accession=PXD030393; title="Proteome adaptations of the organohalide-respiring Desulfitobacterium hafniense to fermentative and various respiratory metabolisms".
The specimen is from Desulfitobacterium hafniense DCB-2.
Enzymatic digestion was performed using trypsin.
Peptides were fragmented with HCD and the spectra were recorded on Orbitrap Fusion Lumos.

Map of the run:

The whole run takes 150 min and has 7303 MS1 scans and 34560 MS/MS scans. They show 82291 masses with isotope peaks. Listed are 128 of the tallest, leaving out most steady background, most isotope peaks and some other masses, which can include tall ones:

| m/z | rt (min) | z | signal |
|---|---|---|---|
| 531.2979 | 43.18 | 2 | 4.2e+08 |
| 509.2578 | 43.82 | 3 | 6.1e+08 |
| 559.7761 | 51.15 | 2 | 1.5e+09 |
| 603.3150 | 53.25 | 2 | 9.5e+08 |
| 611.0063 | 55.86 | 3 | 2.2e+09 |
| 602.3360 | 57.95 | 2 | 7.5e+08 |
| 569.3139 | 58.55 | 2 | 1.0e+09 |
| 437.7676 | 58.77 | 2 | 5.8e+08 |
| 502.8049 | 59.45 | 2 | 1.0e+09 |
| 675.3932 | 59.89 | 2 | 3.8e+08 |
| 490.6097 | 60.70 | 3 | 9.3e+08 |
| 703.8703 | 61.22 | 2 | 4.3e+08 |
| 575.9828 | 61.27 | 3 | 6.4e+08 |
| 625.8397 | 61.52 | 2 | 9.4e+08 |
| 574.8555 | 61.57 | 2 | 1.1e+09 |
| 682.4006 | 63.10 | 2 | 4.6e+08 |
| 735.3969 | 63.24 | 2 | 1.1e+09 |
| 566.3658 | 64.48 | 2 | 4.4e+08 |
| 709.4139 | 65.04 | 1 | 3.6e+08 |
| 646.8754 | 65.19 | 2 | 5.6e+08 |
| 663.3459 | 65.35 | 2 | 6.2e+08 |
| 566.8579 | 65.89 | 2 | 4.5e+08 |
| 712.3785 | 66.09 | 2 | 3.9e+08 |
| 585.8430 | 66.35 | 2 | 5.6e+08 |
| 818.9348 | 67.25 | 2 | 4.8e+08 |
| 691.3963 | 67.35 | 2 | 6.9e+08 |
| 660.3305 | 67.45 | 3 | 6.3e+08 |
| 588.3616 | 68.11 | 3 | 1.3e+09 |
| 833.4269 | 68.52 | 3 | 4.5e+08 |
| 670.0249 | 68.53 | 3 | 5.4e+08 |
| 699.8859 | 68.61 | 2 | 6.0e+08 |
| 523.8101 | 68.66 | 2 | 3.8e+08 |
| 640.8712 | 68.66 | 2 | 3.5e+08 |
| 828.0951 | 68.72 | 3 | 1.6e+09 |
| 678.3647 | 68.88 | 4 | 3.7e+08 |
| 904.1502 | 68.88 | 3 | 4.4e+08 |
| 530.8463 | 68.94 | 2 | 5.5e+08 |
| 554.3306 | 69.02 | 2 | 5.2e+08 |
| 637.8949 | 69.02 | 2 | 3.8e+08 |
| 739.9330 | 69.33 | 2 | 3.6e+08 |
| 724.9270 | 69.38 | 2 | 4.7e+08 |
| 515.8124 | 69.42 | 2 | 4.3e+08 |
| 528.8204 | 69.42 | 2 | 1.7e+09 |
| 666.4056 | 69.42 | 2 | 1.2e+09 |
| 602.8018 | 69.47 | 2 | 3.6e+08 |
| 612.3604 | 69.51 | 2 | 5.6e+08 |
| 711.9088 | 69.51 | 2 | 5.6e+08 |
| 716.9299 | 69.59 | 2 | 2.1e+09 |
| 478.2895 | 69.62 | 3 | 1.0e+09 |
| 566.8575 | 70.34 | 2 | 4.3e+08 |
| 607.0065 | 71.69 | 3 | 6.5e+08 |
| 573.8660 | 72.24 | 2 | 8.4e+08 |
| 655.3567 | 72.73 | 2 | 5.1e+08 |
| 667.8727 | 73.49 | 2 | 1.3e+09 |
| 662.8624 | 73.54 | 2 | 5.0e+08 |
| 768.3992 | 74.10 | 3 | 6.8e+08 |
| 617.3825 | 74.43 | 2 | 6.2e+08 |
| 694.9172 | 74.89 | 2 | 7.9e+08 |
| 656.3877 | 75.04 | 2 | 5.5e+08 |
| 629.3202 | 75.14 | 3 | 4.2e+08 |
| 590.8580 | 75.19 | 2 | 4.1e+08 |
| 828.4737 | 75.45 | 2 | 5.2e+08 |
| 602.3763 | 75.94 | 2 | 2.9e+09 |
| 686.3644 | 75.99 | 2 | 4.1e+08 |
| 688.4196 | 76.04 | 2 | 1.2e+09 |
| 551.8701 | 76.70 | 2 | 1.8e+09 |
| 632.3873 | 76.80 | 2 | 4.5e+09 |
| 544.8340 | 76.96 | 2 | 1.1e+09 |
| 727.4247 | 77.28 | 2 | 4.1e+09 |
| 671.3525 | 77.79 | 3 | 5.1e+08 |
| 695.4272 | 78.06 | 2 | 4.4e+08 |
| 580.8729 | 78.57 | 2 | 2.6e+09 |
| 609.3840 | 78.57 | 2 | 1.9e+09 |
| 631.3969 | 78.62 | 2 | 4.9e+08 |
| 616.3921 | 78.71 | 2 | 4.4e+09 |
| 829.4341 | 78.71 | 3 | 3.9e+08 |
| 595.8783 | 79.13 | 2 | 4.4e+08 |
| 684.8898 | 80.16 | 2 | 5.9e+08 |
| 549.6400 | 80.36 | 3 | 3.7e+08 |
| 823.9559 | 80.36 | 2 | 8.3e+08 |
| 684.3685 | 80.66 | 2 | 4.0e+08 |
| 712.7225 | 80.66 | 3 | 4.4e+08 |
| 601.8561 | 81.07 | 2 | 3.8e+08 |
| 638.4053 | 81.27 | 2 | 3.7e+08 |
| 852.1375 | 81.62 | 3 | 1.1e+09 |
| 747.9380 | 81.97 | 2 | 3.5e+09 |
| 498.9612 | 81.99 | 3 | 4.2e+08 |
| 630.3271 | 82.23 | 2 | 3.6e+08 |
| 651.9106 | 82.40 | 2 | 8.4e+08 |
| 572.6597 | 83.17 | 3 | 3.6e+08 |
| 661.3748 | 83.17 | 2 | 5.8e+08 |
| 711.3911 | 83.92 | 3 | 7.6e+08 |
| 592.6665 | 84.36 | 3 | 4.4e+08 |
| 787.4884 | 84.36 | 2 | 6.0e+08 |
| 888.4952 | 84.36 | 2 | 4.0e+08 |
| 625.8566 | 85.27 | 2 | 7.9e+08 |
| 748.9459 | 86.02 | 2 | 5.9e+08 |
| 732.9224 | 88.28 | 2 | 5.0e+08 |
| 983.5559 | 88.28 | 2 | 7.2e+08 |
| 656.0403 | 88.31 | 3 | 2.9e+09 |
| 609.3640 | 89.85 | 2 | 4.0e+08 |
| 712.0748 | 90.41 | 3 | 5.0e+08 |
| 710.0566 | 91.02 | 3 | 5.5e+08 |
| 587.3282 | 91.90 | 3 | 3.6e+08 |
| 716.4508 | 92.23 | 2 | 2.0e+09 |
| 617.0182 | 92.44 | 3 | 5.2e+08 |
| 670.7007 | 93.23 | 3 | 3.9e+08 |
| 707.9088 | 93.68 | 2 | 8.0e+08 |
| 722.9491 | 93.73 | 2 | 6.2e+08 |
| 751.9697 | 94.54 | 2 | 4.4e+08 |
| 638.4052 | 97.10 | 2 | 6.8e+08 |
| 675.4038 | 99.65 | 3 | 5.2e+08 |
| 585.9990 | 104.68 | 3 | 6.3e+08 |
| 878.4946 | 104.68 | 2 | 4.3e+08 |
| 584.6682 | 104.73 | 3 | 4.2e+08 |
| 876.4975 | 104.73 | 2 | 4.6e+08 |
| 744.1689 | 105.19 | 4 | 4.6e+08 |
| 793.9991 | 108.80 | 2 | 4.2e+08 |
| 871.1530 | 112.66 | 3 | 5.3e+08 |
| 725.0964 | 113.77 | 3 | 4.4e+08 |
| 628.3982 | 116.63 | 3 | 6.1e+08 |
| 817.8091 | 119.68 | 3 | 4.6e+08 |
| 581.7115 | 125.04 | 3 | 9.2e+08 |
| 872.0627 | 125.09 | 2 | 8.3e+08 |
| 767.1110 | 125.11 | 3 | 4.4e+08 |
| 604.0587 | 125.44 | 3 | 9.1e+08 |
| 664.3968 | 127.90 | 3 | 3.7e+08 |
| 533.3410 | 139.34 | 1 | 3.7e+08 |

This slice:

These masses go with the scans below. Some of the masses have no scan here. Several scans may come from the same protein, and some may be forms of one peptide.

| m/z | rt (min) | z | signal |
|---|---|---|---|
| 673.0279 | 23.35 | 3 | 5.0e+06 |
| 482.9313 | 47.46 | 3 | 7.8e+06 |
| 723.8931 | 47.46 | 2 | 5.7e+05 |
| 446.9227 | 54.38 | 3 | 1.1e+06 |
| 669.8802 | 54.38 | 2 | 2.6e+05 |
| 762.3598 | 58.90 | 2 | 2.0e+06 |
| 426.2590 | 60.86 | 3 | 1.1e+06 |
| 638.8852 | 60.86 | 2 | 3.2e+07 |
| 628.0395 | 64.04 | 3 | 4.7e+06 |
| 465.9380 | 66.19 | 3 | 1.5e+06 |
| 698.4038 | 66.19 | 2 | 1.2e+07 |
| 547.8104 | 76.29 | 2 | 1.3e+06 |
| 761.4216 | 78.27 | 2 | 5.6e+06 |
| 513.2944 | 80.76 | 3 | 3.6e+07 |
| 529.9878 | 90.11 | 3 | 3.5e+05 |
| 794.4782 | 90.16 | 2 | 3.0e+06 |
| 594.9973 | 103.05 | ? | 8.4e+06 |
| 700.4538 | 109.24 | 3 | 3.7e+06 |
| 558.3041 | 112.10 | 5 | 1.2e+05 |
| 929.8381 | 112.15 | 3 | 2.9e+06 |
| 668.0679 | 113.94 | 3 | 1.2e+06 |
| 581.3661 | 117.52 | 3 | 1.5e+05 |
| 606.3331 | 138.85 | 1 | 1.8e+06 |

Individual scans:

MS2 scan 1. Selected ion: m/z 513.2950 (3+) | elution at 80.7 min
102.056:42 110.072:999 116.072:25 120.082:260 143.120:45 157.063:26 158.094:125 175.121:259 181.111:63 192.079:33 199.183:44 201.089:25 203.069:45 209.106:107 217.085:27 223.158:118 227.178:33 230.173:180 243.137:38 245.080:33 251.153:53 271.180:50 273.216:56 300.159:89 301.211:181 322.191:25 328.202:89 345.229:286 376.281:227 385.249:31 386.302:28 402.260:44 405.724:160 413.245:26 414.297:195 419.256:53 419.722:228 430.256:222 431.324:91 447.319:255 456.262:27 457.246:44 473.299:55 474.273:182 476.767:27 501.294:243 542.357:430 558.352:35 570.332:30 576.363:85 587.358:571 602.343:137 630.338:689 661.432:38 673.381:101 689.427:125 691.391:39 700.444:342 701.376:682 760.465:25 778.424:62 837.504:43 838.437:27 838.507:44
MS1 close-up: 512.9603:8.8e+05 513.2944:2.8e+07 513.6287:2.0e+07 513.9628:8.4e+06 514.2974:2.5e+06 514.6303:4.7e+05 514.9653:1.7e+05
Peak assignments:
175.121	y1+ +R
345.229	y3+ +GL
474.273	y4+ +E
587.358	y5+ +L
700.444	y6+ +I
837.504	y7+ +H
419.256	y7++
301.211	b1+ +[TMT6plex]-A
430.256	b2+ +E
501.294	b3+ +A
630.338	b4+ +E
701.376	b5+ +A
838.437	b6+ +H
419.722	b6++
158.094	y1-NH3+
271.180	y2-NH3+
328.202	y3-NH3+
456.262	y4-H2O+
457.246	y4-NH3+
570.332	y5-NH3+
673.381	b11-H2O++
273.216	a1+
402.260	a2+
473.299	a3+
602.343	a4+
181.111	internal-AH-CO
199.183	internal-IL-CO
201.089	internal-EA
209.106	internal-AH
223.158	internal-HI-CO
227.178	internal-IL
243.137	internal-LE
251.153	internal-HI
300.159	internal-LEG
322.191	internal-AHI
413.245	internal-ILEG
102.056	Imm-E
110.072	Imm-H
230.173	whole tag
838.507	y7+ isotope
Best match: [TMT6plex]-AEAEAHILEGLR, 0.99
From: DNA gyrase subunit A (gyrA, B8FXX1)

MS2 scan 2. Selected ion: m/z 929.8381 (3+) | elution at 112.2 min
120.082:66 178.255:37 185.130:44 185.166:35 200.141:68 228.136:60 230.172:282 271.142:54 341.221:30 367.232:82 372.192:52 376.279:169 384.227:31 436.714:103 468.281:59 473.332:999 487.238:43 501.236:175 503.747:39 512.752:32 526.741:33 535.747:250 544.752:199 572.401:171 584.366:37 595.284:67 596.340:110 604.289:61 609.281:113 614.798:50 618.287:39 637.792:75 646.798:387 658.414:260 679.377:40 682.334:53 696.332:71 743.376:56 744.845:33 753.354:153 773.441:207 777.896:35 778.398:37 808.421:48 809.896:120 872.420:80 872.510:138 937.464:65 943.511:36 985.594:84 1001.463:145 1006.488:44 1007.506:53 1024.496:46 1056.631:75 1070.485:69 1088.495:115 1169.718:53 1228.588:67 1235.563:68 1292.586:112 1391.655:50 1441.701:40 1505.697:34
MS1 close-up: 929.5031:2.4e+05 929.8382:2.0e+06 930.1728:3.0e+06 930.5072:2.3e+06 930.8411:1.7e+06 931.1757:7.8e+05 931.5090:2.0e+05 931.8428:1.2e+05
Peak assignments:
376.279	y1+ +K[TMT6plex]
473.332	y2+ +P
658.414	y4+ +GQ
773.441	y5+ +D
872.510	y6+ +V
985.594	y7+ +L
1056.631	y8+ +A
1169.718	y9+ +L
367.232	b1+ +[TMT6plex]-H
468.281	b2+ +T
596.340	b3+ +Q
743.376	b4+ +M[Oxidation]
372.192	b4++
872.420	b5+ +E
436.714	b5++
1001.463	b6+ +E
501.236	b6++
1088.495	b7+ +S
544.752	b7++
1235.563	b8+ +F
618.287	b8++
1292.586	b9+ +G
646.798	b9++
1391.655	b10+ +V
696.332	b10++
1505.697	b11+ +N
753.354	b11++
809.896	b12++ +I
584.366	y3-NH3+
679.377	b4-CH4SO+
808.421	b5-CH4SO+
937.464	b6-CH4SO+
1024.496	b7-CH4SO+
1070.485	b7-H2O+
535.747	b7-H2O++
609.281	b8-H2O++
1228.588	b9-CH4SO+
637.792	b9-H2O++
1441.701	b11-CH4SO+
744.845	b11-NH3++
185.130	internal-LA
200.141	internal-NI-CO
228.136	internal-NI
271.142	internal-GVN
341.221	internal-NIL
384.227	internal-GVNI
120.082	Imm-F
230.172	whole tag
Best match: [TMT6plex]-HTQM[Oxidation]EESFGVNILALVDGQPK[TMT6plex], 0.99
From: DNA gyrase subunit A (gyrA, B8FXX1)

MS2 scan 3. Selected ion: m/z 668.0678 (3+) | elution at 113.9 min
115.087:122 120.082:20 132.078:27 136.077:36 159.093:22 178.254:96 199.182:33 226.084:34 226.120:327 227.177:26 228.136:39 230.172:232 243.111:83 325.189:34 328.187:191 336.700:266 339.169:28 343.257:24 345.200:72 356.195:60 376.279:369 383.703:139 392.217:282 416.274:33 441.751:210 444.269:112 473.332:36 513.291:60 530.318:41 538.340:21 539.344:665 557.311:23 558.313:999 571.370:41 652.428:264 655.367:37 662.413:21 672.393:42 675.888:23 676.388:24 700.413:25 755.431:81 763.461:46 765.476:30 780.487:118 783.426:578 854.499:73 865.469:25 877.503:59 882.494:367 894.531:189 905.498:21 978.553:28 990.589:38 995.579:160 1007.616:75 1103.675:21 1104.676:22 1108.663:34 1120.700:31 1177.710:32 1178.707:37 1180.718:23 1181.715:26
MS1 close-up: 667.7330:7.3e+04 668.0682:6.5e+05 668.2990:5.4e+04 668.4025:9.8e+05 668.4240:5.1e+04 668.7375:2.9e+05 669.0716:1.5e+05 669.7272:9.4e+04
Peak assignments:
376.279	y1+ +K[TMT6plex]
539.344	y2+ +Y
652.428	y3+ +L
780.487	y4+ +Q
894.531	y5+ +N
1007.616	y6+ +L
1120.700	y7+ +L
345.200	b1+ +[TMT6plex]-D
444.269	b2+ +V
558.313	b3+ +N
655.367	b4+ +P
783.426	b5+ +Q
882.494	b6+ +V
995.579	b7+ +L
1108.663	b8+ +L
763.461	y4-NH3+
877.503	y5-NH3+
990.589	y6-NH3+
1103.675	y7-NH3+
865.469	b6-NH3+
978.553	b7-NH3+
416.274	a2+
530.318	a3+
755.431	a5+
854.499	a6+
199.182	internal-LL-CO
226.120	internal-PQ
227.177	internal-LL
228.136	internal-QV
243.111	internal-NQ
325.189	internal-PQV
356.195	internal-LNQ
136.077	Imm-Y
230.172	whole tag
1104.676	y7-NH3+ isotope
Best match: [TMT6plex]-DVNPQVLLNQLYK[TMT6plex], 0.99
From: DNA gyrase subunit A (gyrA, B8FXX1)

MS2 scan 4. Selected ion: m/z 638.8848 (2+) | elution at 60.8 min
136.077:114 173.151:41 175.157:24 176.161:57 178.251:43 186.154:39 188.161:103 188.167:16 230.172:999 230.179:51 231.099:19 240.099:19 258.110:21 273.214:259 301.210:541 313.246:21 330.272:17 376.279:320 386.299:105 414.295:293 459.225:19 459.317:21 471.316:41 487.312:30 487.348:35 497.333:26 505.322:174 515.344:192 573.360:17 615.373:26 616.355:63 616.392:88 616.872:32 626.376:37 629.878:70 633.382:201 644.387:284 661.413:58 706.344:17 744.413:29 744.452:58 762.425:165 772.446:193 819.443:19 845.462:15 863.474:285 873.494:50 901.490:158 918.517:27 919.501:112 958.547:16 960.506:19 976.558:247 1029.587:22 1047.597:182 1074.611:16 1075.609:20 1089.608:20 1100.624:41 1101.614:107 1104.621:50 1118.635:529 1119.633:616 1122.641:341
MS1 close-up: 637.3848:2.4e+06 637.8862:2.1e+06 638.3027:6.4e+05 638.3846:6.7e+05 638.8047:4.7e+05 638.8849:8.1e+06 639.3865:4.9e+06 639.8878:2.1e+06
Peak assignments:
376.279	y1+ +K[TMT6plex]
505.322	y2+ +E
633.382	y3+ +Q
762.425	y4+ +E
863.474	y5+ +T
976.558	y6+ +L
301.210	b1+ +[TMT6plex]-A
414.295	b2+ +L
515.344	b3+ +T
644.387	b4+ +E
772.446	b5+ +Q
901.490	b6+ +E
487.312	y2-H2O+
615.373	y3-H2O+
616.355	y3-NH3+
744.413	y4-H2O+
845.462	y5-H2O+
958.547	y6-H2O+
497.333	b3-H2O+
626.376	b4-H2O+
273.214	a1+
386.299	a2+
487.348	a3+
616.392	a4+
744.452	a5+
873.494	a6+
629.878	precursor-H2O++
231.099	internal-TE
240.099	internal-EQ-H2O
258.110	internal-EQ
230.172	whole tag
Best match: [TMT6plex]-ALTEQEK[TMT6plex], 0.99
From: 4Fe-4S ferredoxin iron-sulfur binding domain protein (Dhaf_1983, B8FRA8)

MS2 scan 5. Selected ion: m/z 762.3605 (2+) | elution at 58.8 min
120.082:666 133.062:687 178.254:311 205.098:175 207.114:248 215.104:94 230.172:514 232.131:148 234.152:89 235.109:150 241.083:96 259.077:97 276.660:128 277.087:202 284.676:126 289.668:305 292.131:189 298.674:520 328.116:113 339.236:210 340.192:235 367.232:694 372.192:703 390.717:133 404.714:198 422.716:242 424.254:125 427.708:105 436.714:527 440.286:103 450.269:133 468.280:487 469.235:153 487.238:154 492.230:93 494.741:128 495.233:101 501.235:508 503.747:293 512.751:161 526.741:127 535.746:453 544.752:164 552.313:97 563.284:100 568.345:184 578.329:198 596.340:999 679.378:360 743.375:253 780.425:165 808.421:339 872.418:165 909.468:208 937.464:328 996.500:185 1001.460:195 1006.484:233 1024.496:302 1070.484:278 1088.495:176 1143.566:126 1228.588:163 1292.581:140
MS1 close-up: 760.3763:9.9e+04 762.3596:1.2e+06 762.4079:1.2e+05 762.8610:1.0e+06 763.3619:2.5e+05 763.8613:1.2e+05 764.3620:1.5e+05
Relative to scan 2, the neutral mass is about 1263.79 Da lighter. Shared peaks include scan 2's b4+, b5+, b5++, b6+, b6++, b7+, b7++ and b9+.
Peak assignments:
133.062	y1+ +N
232.131	y2+ +V
367.232	b1+ +[TMT6plex]-H
468.280	b2+ +T
596.340	b3+ +Q
743.375	b4+ +M[Oxidation]
872.418	b5+ +E
436.714	b5++
1001.460	b6+ +E
501.235	b6++
1088.495	b7+ +S
544.752	b7++
1292.581	b9+ +FG
215.104	y2-NH3+
450.269	b2-H2O+
578.329	b3-H2O+
679.378	b4-CH4SO+
808.421	b5-CH4SO+
427.708	b5-H2O++
937.464	b6-CH4SO+
492.230	b6-H2O++
1024.496	b7-CH4SO+
1070.484	b7-H2O+
535.746	b7-H2O++
1228.588	b9-CH4SO+
339.236	a1+
440.286	a2+
568.345	a3+
205.098	internal-FG
207.114	internal-SF-CO
235.109	internal-SF
259.077	internal-M[Oxidation]E-H2O
277.087	internal-M[Oxidation]E
292.131	internal-SFG
120.082	Imm-F
230.172	whole tag
Best match: [TMT6plex]-HTQM[Oxidation]EESFGVN, 0.99
From: DNA gyrase subunit A (gyrA, B8FXX1)

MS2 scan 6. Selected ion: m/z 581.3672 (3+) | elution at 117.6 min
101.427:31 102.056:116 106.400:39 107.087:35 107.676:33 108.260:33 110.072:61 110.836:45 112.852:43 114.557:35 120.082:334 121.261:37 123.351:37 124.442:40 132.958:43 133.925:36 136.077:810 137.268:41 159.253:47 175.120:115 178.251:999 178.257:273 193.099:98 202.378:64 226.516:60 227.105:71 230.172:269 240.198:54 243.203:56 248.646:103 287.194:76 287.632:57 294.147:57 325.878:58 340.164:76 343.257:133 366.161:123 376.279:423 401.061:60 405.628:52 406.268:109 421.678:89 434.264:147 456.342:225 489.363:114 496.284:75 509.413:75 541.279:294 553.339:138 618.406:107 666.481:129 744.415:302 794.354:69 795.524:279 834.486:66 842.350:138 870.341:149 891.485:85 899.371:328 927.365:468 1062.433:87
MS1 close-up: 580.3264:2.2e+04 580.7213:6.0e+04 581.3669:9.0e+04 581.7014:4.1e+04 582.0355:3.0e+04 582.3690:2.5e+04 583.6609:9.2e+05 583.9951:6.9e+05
Peak assignments:
376.279	y1+ +K[TMT6plex]
489.363	y2+ +L
618.406	y3+ +E
834.486	y5+ +SE
343.257	b1+ +[TMT6plex]-I
456.342	b2+ +L
666.481	b4+ +PI
795.524	b5+ +E
102.056	Imm-E
230.172	whole tag
Best match: [TMT6plex]-ILPIEISEELK[TMT6plex], 0.99
From: DNA gyrase subunit A (gyrA, B8FXX1)

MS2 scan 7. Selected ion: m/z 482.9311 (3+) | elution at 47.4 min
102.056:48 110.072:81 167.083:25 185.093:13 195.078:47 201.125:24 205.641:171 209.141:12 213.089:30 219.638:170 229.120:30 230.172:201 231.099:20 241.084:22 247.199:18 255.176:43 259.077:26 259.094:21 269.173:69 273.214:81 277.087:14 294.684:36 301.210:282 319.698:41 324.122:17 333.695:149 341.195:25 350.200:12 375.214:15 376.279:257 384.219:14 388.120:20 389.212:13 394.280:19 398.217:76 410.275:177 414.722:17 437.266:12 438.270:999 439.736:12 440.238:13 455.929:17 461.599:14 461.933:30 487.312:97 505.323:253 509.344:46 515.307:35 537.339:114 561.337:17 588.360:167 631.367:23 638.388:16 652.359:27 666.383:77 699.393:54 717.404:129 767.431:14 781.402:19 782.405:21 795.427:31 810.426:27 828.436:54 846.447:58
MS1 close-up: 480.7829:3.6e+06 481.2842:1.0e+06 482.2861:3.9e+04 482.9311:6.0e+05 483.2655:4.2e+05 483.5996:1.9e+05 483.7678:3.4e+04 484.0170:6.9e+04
Peak assignments:
376.279	y1+ +K[TMT6plex]
505.323	y2+ +E
652.359	y3+ +M[Oxidation]
781.402	y4+ +E
301.210	b1+ +[TMT6plex]-A
438.270	b2+ +H
219.638	b2++
537.339	b3+ +V
269.173	b3++
666.383	b4+ +E
333.695	b4++
795.427	b5+ +E
398.217	b5++
487.312	y2-H2O+
588.360	y3-CH4SO+
717.404	y4-CH4SO+
846.447	y5-CH4SO+
389.212	b5-H2O++
273.214	a1+
410.275	a2+
509.344	a3+
638.388	a4+
767.431	a5+
461.599	precursor-CH4SO+++
201.125	internal-VE-CO
229.120	internal-VE
231.099	internal-EE-CO
241.084	internal-EE-H2O
259.077	internal-EM[Oxidation]-H2O
259.094	internal-EE
277.087	internal-EM[Oxidation]
102.056	Imm-E
110.072	Imm-H
230.172	whole tag
Best match: [TMT6plex]-AHVEEM[Oxidation]EK[TMT6plex], 0.99
From: DNA gyrase subunit A (gyrA, B8FXX1)

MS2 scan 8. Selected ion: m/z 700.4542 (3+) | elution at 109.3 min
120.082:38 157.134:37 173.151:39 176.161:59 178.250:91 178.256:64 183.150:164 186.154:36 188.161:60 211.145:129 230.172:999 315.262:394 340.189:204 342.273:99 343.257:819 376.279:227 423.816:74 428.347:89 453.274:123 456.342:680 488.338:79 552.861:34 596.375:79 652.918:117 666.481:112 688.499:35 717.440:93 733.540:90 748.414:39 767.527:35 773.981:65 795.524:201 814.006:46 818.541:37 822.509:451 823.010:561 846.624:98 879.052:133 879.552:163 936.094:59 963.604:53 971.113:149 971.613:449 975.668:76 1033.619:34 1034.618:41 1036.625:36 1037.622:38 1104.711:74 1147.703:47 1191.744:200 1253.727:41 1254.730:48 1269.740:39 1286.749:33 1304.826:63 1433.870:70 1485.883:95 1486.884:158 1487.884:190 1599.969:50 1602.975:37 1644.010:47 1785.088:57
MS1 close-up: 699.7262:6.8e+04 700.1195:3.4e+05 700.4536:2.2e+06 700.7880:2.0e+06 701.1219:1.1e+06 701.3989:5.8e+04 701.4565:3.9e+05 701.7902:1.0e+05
Relative to scan 6, this peptide measures about 357.26 Da heavier. The peaks in common include that scan's b1+, b2+, b4+, b5+ and y1+. Moved by the same mass: scan 6's y2+ to 846.624 (y3+ here), y3+ to 975.668 (y4+ here), y5+ to 1191.744 (y6+ here).
Peak assignments:
376.279	y1+ +K[TMT6plex]
733.540	y2+ +K[TMT6plex]
846.624	y3+ +L
423.816	y3++
975.668	y4+ +E
488.338	y4++
1104.711	y5+ +E
552.861	y5++
1191.744	y6+ +S
596.375	y6++
1304.826	y7+ +I
652.918	y7++
1433.870	y8+ +E
717.440	y8++
773.981	y9++ +I
1644.010	y10+ +P
822.509	y10++
879.052	y11++ +L
343.257	b1+ +[TMT6plex]-I
456.342	b2+ +L
666.481	b4+ +PI
795.524	b5+ +E
1253.727	b9+
315.262	a1+
428.347	a2+
767.527	a5+
183.150	internal-LP-CO
211.145	internal-LP
340.189	internal-PIE
453.274	internal-LPIE
230.172	whole tag
823.010	y10++ isotope
879.552	y11++ isotope
1254.730	b9+ isotope
Best match: [TMT6plex]-ILPIEISEELK[TMT6plex]K[TMT6plex], 0.99
From: DNA gyrase subunit A (gyrA, B8FXX1)

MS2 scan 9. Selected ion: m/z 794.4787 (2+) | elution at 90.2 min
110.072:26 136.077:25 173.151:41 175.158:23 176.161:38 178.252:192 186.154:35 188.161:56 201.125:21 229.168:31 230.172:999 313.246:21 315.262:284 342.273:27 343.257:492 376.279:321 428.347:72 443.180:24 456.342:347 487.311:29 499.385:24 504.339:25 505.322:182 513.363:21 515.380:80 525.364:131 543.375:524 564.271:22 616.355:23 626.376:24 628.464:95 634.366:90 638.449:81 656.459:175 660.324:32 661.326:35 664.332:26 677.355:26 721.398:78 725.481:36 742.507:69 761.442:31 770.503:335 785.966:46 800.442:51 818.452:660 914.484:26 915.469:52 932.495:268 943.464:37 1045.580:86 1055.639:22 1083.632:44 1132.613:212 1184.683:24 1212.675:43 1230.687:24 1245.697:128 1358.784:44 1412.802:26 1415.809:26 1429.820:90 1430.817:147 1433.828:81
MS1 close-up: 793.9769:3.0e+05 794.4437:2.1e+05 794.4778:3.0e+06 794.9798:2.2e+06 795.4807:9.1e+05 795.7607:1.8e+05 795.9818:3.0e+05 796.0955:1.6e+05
Peak assignments:
376.279	y1+ +K[TMT6plex]
505.322	y2+ +E
634.366	y3+ +E
721.398	y4+ +S
818.452	y5+ +P
932.495	y6+ +N
1045.580	y7+ +I
1132.613	y8+ +S
1245.697	y9+ +L
343.257	b1+ +[TMT6plex]-L
456.342	b2+ +L
543.375	b3+ +S
656.459	b4+ +I
770.503	b5+ +N
1083.632	b8+ +PSE
1212.675	b9+ +E
487.311	y2-H2O+
616.355	y3-H2O+
800.442	y5-H2O+
914.484	y6-H2O+
915.469	y6-NH3+
525.364	b3-H2O+
638.449	b4-H2O+
315.262	a1+
428.347	a2+
515.380	a3+
628.464	a4+
742.507	a5+
1055.639	a8+
1184.683	a9+
785.966	precursor-NH3++
201.125	internal-LS
443.180	internal-PSEE
230.172	whole tag
Best match: [TMT6plex]-LLSINPSEEK[TMT6plex], 0.99
From: DNA gyrase subunit A (gyrA, B8FXX1)

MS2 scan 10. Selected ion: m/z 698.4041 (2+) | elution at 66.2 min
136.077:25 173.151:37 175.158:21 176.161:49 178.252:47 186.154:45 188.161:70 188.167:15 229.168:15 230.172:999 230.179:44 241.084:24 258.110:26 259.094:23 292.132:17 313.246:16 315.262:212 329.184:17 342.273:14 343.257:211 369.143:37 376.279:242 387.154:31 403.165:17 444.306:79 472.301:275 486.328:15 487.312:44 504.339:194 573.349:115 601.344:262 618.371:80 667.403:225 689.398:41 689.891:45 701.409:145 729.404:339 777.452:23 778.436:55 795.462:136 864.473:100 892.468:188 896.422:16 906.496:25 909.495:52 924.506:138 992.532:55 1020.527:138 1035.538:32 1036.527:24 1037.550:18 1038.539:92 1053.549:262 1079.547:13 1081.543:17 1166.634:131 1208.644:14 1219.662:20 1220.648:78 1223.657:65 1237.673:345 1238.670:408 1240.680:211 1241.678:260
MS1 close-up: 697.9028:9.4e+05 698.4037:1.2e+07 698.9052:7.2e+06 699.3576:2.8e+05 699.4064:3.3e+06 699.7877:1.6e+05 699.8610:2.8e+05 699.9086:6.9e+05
Peak assignments:
376.279	y1+ +K[TMT6plex]
504.339	y2+ +Q
667.403	y3+ +Y
795.462	y4+ +Q
924.506	y5+ +E
1053.549	y6+ +E
343.257	b1+ +[TMT6plex]-I
472.301	b2+ +E
601.344	b3+ +E
729.404	b4+ +Q
892.468	b5+ +Y
1020.527	b6+ +Q
486.328	y2-H2O+
487.312	y2-NH3+
777.452	y4-H2O+
778.436	y4-NH3+
906.496	y5-H2O+
1035.538	y6-H2O+
1036.527	y6-NH3+
315.262	a1+
444.306	a2+
573.349	a3+
701.409	a4+
864.473	a5+
992.532	a6+
689.398	precursor-H2O++
689.891	precursor-NH3++
241.084	internal-EE-H2O
258.110	internal-EQ
259.094	internal-EE
292.132	internal-QY
369.143	internal-EEQ-H2O
387.154	internal-EEQ
136.077	Imm-Y
230.172	whole tag
Best match: [TMT6plex]-IEEQYQK[TMT6plex], 0.99
From: DNA gyrase subunit A (gyrA, B8FXX1)

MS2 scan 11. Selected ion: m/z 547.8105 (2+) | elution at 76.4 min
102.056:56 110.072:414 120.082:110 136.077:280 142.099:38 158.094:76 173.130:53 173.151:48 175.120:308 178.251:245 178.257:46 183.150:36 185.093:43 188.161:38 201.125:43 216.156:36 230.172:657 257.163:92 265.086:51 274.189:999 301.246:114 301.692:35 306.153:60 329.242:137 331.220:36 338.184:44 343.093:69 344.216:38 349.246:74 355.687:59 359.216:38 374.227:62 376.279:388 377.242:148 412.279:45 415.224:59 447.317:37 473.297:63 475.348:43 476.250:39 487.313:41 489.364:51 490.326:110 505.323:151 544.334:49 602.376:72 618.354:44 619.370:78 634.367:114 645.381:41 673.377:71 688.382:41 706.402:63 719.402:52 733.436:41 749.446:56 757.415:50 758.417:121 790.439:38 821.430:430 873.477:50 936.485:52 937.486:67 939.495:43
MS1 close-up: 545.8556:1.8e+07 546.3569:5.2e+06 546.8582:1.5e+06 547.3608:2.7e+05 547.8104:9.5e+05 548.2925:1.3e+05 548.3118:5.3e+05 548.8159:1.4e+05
Peak assignments:
175.120	y1+ +R
274.189	y2+ +V
476.250	y4+ +SD
377.242	b1+ +[TMT6plex]-F
490.326	b2+ +L
619.370	b3+ +E
706.402	b4+ +S
821.430	b5+ +D
158.094	y1-NH3+
257.163	y2-NH3+
349.246	a1+
102.056	Imm-E
120.082	Imm-F
230.172	whole tag
Best match: [TMT6plex]-FLESDVR, 0.98
From: DNA gyrase subunit A (gyrA, B8FXX1)

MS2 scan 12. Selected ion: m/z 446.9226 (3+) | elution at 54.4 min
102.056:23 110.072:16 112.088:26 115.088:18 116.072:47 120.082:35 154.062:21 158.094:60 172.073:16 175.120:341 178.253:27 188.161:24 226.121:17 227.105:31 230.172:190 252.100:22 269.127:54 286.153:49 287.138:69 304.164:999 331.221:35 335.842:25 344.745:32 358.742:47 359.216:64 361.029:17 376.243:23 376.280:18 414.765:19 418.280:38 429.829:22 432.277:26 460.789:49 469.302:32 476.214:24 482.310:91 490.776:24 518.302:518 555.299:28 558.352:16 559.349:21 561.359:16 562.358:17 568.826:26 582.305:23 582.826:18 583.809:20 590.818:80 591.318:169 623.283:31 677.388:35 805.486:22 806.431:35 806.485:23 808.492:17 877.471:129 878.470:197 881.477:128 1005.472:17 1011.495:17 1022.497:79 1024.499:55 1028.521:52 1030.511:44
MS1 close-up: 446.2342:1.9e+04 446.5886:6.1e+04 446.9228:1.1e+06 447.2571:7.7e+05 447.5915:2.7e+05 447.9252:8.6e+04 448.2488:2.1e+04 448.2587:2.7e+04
Peak assignments:
175.120	y1+ +R
304.164	y2+ +E
476.214	y4+ +GD
623.283	y5+ +F
490.776	y6++ +K[TMT6plex]
359.216	b1+ +[TMT6plex]-E
358.742	b2++ +K[TMT6plex]
432.277	b3++ +F
460.789	b4++ +G
518.302	b5++ +D
582.826	b6++ +E
158.094	y1-NH3+
286.153	y2-H2O+
287.138	y2-NH3+
331.221	a1+
562.358	internal-K[TMT6plex]FG
677.388	internal-K[TMT6plex]FGD
102.056	Imm-E
112.088	Imm-R-NH3
120.082	Imm-F
230.172	whole tag
Best match: [TMT6plex]-EK[TMT6plex]FGDER, 0.99
From: DNA gyrase subunit A (gyrA, B8FXX1)

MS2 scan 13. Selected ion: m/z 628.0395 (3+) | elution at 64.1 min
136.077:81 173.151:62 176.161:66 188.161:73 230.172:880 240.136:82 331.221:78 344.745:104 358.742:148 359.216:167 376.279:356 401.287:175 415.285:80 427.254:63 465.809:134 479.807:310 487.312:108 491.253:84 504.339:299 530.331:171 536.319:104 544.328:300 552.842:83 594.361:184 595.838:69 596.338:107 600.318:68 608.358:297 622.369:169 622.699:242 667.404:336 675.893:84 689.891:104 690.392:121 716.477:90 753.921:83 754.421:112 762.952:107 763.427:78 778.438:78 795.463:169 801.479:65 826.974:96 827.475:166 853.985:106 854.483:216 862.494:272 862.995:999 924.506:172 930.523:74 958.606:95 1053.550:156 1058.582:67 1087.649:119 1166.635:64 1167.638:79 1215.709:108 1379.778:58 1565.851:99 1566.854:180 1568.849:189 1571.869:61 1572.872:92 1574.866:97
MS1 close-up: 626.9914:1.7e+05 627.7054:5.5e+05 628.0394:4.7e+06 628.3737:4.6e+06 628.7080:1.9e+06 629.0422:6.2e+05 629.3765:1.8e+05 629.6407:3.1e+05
Against scan 10, the neutral mass is about 486.30 Da heavier. Shared peaks include that scan's y1+, y2+, y3+, y4+, y5+ and y6+. Moved by the same mass: that scan's b2+ to 958.606 (b4+ here), b3+ to 1087.649 (b5+ here), b4+ to 1215.709 (b6+ here).
Peak assignments:
376.279	y1+ +K[TMT6plex]
504.339	y2+ +Q
667.404	y3+ +Y
795.463	y4+ +Q
924.506	y5+ +E
1053.550	y6+ +E
1166.635	y7+ +I
359.216	b1+ +[TMT6plex]-E
716.477	b2+ +K[TMT6plex]
358.742	b2++
415.285	b3++ +I
958.606	b4+ +E
479.807	b4++
1087.649	b5+ +E
544.328	b5++
1215.709	b6+ +Q
608.358	b6++
689.891	b7++ +Y
753.921	b8++ +Q
487.312	y2-NH3+
778.438	y4-NH3+
331.221	a1+
622.369	precursor-NH3+++
136.077	Imm-Y
230.172	whole tag
622.699	precursor-NH3+++ isotope
690.392	b7++ isotope
754.421	b8++ isotope
1167.638	y7+ isotope
Best match: [TMT6plex]-EK[TMT6plex]IEEQYQK[TMT6plex], 0.99
From: DNA gyrase subunit A (gyrA, B8FXX1)

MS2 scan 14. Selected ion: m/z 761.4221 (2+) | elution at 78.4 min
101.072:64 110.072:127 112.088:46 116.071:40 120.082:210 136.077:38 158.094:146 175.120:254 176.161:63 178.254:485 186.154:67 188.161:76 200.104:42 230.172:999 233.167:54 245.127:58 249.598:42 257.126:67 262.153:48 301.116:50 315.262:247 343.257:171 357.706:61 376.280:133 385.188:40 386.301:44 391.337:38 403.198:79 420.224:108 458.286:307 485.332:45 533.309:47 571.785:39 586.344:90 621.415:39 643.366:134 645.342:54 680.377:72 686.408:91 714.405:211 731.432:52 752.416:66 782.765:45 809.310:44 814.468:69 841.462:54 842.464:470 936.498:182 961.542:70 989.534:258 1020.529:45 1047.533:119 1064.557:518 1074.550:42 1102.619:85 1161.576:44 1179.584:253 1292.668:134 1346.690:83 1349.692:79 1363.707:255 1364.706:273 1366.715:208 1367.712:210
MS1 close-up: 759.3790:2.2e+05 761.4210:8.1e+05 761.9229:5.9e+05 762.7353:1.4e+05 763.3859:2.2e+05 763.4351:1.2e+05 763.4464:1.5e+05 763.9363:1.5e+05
Peak assignments:
175.120	y1+ +R
262.153	y2+ +S
420.224	y4+ +GT
533.309	y5+ +I
680.377	y6+ +F
936.498	y9+ +GAQ
1064.557	y10+ +Q
1179.584	y11+ +D
343.257	b1+ +[TMT6plex]-I
458.286	b2+ +D
586.344	b3+ +Q
643.366	b4+ +G
714.405	b5+ +A
842.464	b6+ +Q
989.534	b7+ +F
1102.619	b8+ +I
158.094	y1-NH3+
245.127	y2-NH3+
403.198	y4-NH3+
1047.533	y10-NH3+
1161.576	y11-H2O+
315.262	a1+
686.408	a5+
814.468	a6+
961.542	a7+
752.416	precursor-H2O++
200.104	internal-AQ
257.126	internal-QGA
301.116	internal-DQG
385.188	internal-QGAQ
101.072	Imm-Q
112.088	Imm-R-NH3
120.082	Imm-F
230.172	whole tag
Best match: [TMT6plex]-IDQGAQFIGTSR, 0.99
From: Polymer-forming cytoskeletal protein (Dhaf_4436, B8FVN9)

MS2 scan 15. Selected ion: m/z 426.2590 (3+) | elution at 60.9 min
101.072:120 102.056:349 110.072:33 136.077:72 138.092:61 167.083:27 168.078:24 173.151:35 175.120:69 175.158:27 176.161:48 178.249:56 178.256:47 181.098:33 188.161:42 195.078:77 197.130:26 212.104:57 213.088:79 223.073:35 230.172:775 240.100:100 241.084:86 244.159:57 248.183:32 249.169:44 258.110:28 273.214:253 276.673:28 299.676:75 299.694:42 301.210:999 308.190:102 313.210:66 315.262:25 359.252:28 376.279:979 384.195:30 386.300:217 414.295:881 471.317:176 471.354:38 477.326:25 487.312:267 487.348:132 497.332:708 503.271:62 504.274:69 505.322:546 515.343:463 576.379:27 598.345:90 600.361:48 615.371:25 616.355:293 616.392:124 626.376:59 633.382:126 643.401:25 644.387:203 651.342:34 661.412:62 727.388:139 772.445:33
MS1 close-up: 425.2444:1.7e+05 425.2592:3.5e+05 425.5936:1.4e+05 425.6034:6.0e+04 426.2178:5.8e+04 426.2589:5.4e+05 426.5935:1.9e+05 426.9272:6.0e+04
Same neutral mass as scan 4, at another charge and at about the same time. Shared peaks include that scan's b1+, b2+, b3+, b4+, b5+, y1+, y2+ and y3+.
Peak assignments:
376.279	y1+ +K[TMT6plex]
505.322	y2+ +E
633.382	y3+ +Q
301.210	b1+ +[TMT6plex]-A
414.295	b2+ +L
515.343	b3+ +T
644.387	b4+ +E
772.445	b5+ +Q
359.252	y1-NH3+
487.312	y2-H2O+
244.159	y2-H2O++
615.371	y3-H2O+
616.355	y3-NH3+
308.190	y3-H2O++
497.332	b3-H2O+
626.376	b4-H2O+
273.214	a1+
386.300	a2+
487.348	a3+
616.392	a4+
240.100	internal-EQ-H2O
258.110	internal-EQ
101.072	Imm-Q
102.056	Imm-E
230.172	whole tag
Best match: [TMT6plex]-ALTEQEK[TMT6plex], 0.99
From: 4Fe-4S ferredoxin iron-sulfur binding domain protein (Dhaf_1983, B8FRA8)

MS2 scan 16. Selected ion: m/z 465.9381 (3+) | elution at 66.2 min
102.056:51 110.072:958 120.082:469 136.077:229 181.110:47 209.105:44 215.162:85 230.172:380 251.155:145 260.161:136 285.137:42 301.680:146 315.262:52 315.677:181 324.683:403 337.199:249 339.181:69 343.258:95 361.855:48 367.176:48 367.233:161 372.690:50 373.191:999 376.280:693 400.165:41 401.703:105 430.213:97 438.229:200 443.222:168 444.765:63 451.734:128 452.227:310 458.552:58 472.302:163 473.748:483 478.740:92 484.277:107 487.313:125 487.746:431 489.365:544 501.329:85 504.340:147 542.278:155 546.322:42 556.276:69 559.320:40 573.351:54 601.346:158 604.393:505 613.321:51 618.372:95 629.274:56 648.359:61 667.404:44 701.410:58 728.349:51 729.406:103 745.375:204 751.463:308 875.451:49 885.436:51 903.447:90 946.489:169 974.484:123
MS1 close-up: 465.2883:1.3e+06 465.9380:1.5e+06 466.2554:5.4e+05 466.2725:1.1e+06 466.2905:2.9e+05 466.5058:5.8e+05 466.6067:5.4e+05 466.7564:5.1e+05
The same neutral mass as scan 10, at another charge and at about the same time. The peaks in common include scan 10's b1+, b2+, b3+, b4+, y1+, y2+ and y3+.
Peak assignments:
376.280	y1+ +K[TMT6plex]
504.340	y2+ +Q
667.404	y3+ +Y
343.258	b1+ +[TMT6plex]-I
472.302	b2+ +E
601.346	b3+ +E
729.406	b4+ +Q
487.313	y2-NH3+
875.451	b5-NH3+
315.262	a1+
573.351	a3+
701.410	a4+
102.056	Imm-E
136.077	Imm-Y
230.172	whole tag
Best match: [TMT6plex]-IEEQYQK[TMT6plex], 0.98
From: DNA gyrase subunit A (gyrA, B8FXX1)

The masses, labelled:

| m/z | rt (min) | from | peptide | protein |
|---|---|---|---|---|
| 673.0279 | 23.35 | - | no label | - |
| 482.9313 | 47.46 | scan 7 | [TMT6plex]-AHVEEM[Oxidation]EK[TMT6plex] | gyrA |
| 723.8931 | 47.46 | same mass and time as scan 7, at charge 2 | [TMT6plex]-AHVEEM[Oxidation]EK[TMT6plex] | gyrA |
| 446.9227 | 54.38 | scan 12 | [TMT6plex]-EK[TMT6plex]FGDER | gyrA |
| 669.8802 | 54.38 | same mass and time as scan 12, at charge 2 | [TMT6plex]-EK[TMT6plex]FGDER | gyrA |
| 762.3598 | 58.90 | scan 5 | [TMT6plex]-HTQM[Oxidation]EESFGVN | gyrA |
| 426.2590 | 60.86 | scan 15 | [TMT6plex]-ALTEQEK[TMT6plex] | 4Fe-4S ferredoxin iron-sulfur binding domain protein (B8FRA8) |
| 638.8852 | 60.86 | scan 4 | [TMT6plex]-ALTEQEK[TMT6plex] | 4Fe-4S ferredoxin iron-sulfur binding domain protein (B8FRA8) |
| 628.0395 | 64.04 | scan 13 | [TMT6plex]-EK[TMT6plex]IEEQYQK[TMT6plex] | gyrA |
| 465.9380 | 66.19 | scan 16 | [TMT6plex]-IEEQYQK[TMT6plex] | gyrA |
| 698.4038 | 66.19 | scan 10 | [TMT6plex]-IEEQYQK[TMT6plex] | gyrA |
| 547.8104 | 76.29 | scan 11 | [TMT6plex]-FLESDVR | gyrA |
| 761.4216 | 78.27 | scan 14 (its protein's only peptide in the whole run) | [TMT6plex]-IDQGAQFIGTSR | Polymer-forming cytoskeletal protein (B8FVN9) (rests on one peptide) |
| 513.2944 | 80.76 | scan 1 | [TMT6plex]-AEAEAHILEGLR | gyrA |
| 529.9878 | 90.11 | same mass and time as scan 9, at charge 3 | [TMT6plex]-LLSINPSEEK[TMT6plex] | gyrA |
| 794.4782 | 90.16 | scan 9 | [TMT6plex]-LLSINPSEEK[TMT6plex] | gyrA |
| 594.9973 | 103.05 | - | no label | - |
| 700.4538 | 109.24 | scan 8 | [TMT6plex]-ILPIEISEELK[TMT6plex]K[TMT6plex] | gyrA |
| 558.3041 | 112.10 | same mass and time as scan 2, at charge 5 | [TMT6plex]-HTQM[Oxidation]EESFGVNILALVDGQPK[TMT6plex] | gyrA |
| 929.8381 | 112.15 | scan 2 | [TMT6plex]-HTQM[Oxidation]EESFGVNILALVDGQPK[TMT6plex] | gyrA |
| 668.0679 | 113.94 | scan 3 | [TMT6plex]-DVNPQVLLNQLYK[TMT6plex] | gyrA |
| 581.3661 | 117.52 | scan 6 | [TMT6plex]-ILPIEISEELK[TMT6plex] | gyrA |
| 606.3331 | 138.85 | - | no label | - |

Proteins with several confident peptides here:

- Scans 1, 2, 3, 5, 6, 7, 8, 9, 10, 11, 12, 13 and 16: 12 peptides of DNA gyrase subunit A (gyrA, B8FXX1). These scans cover residues 10-21, 248-255, 312-345, 375-386, 440-448, 479-485, 590-599 and 675-681 of its 828 residues.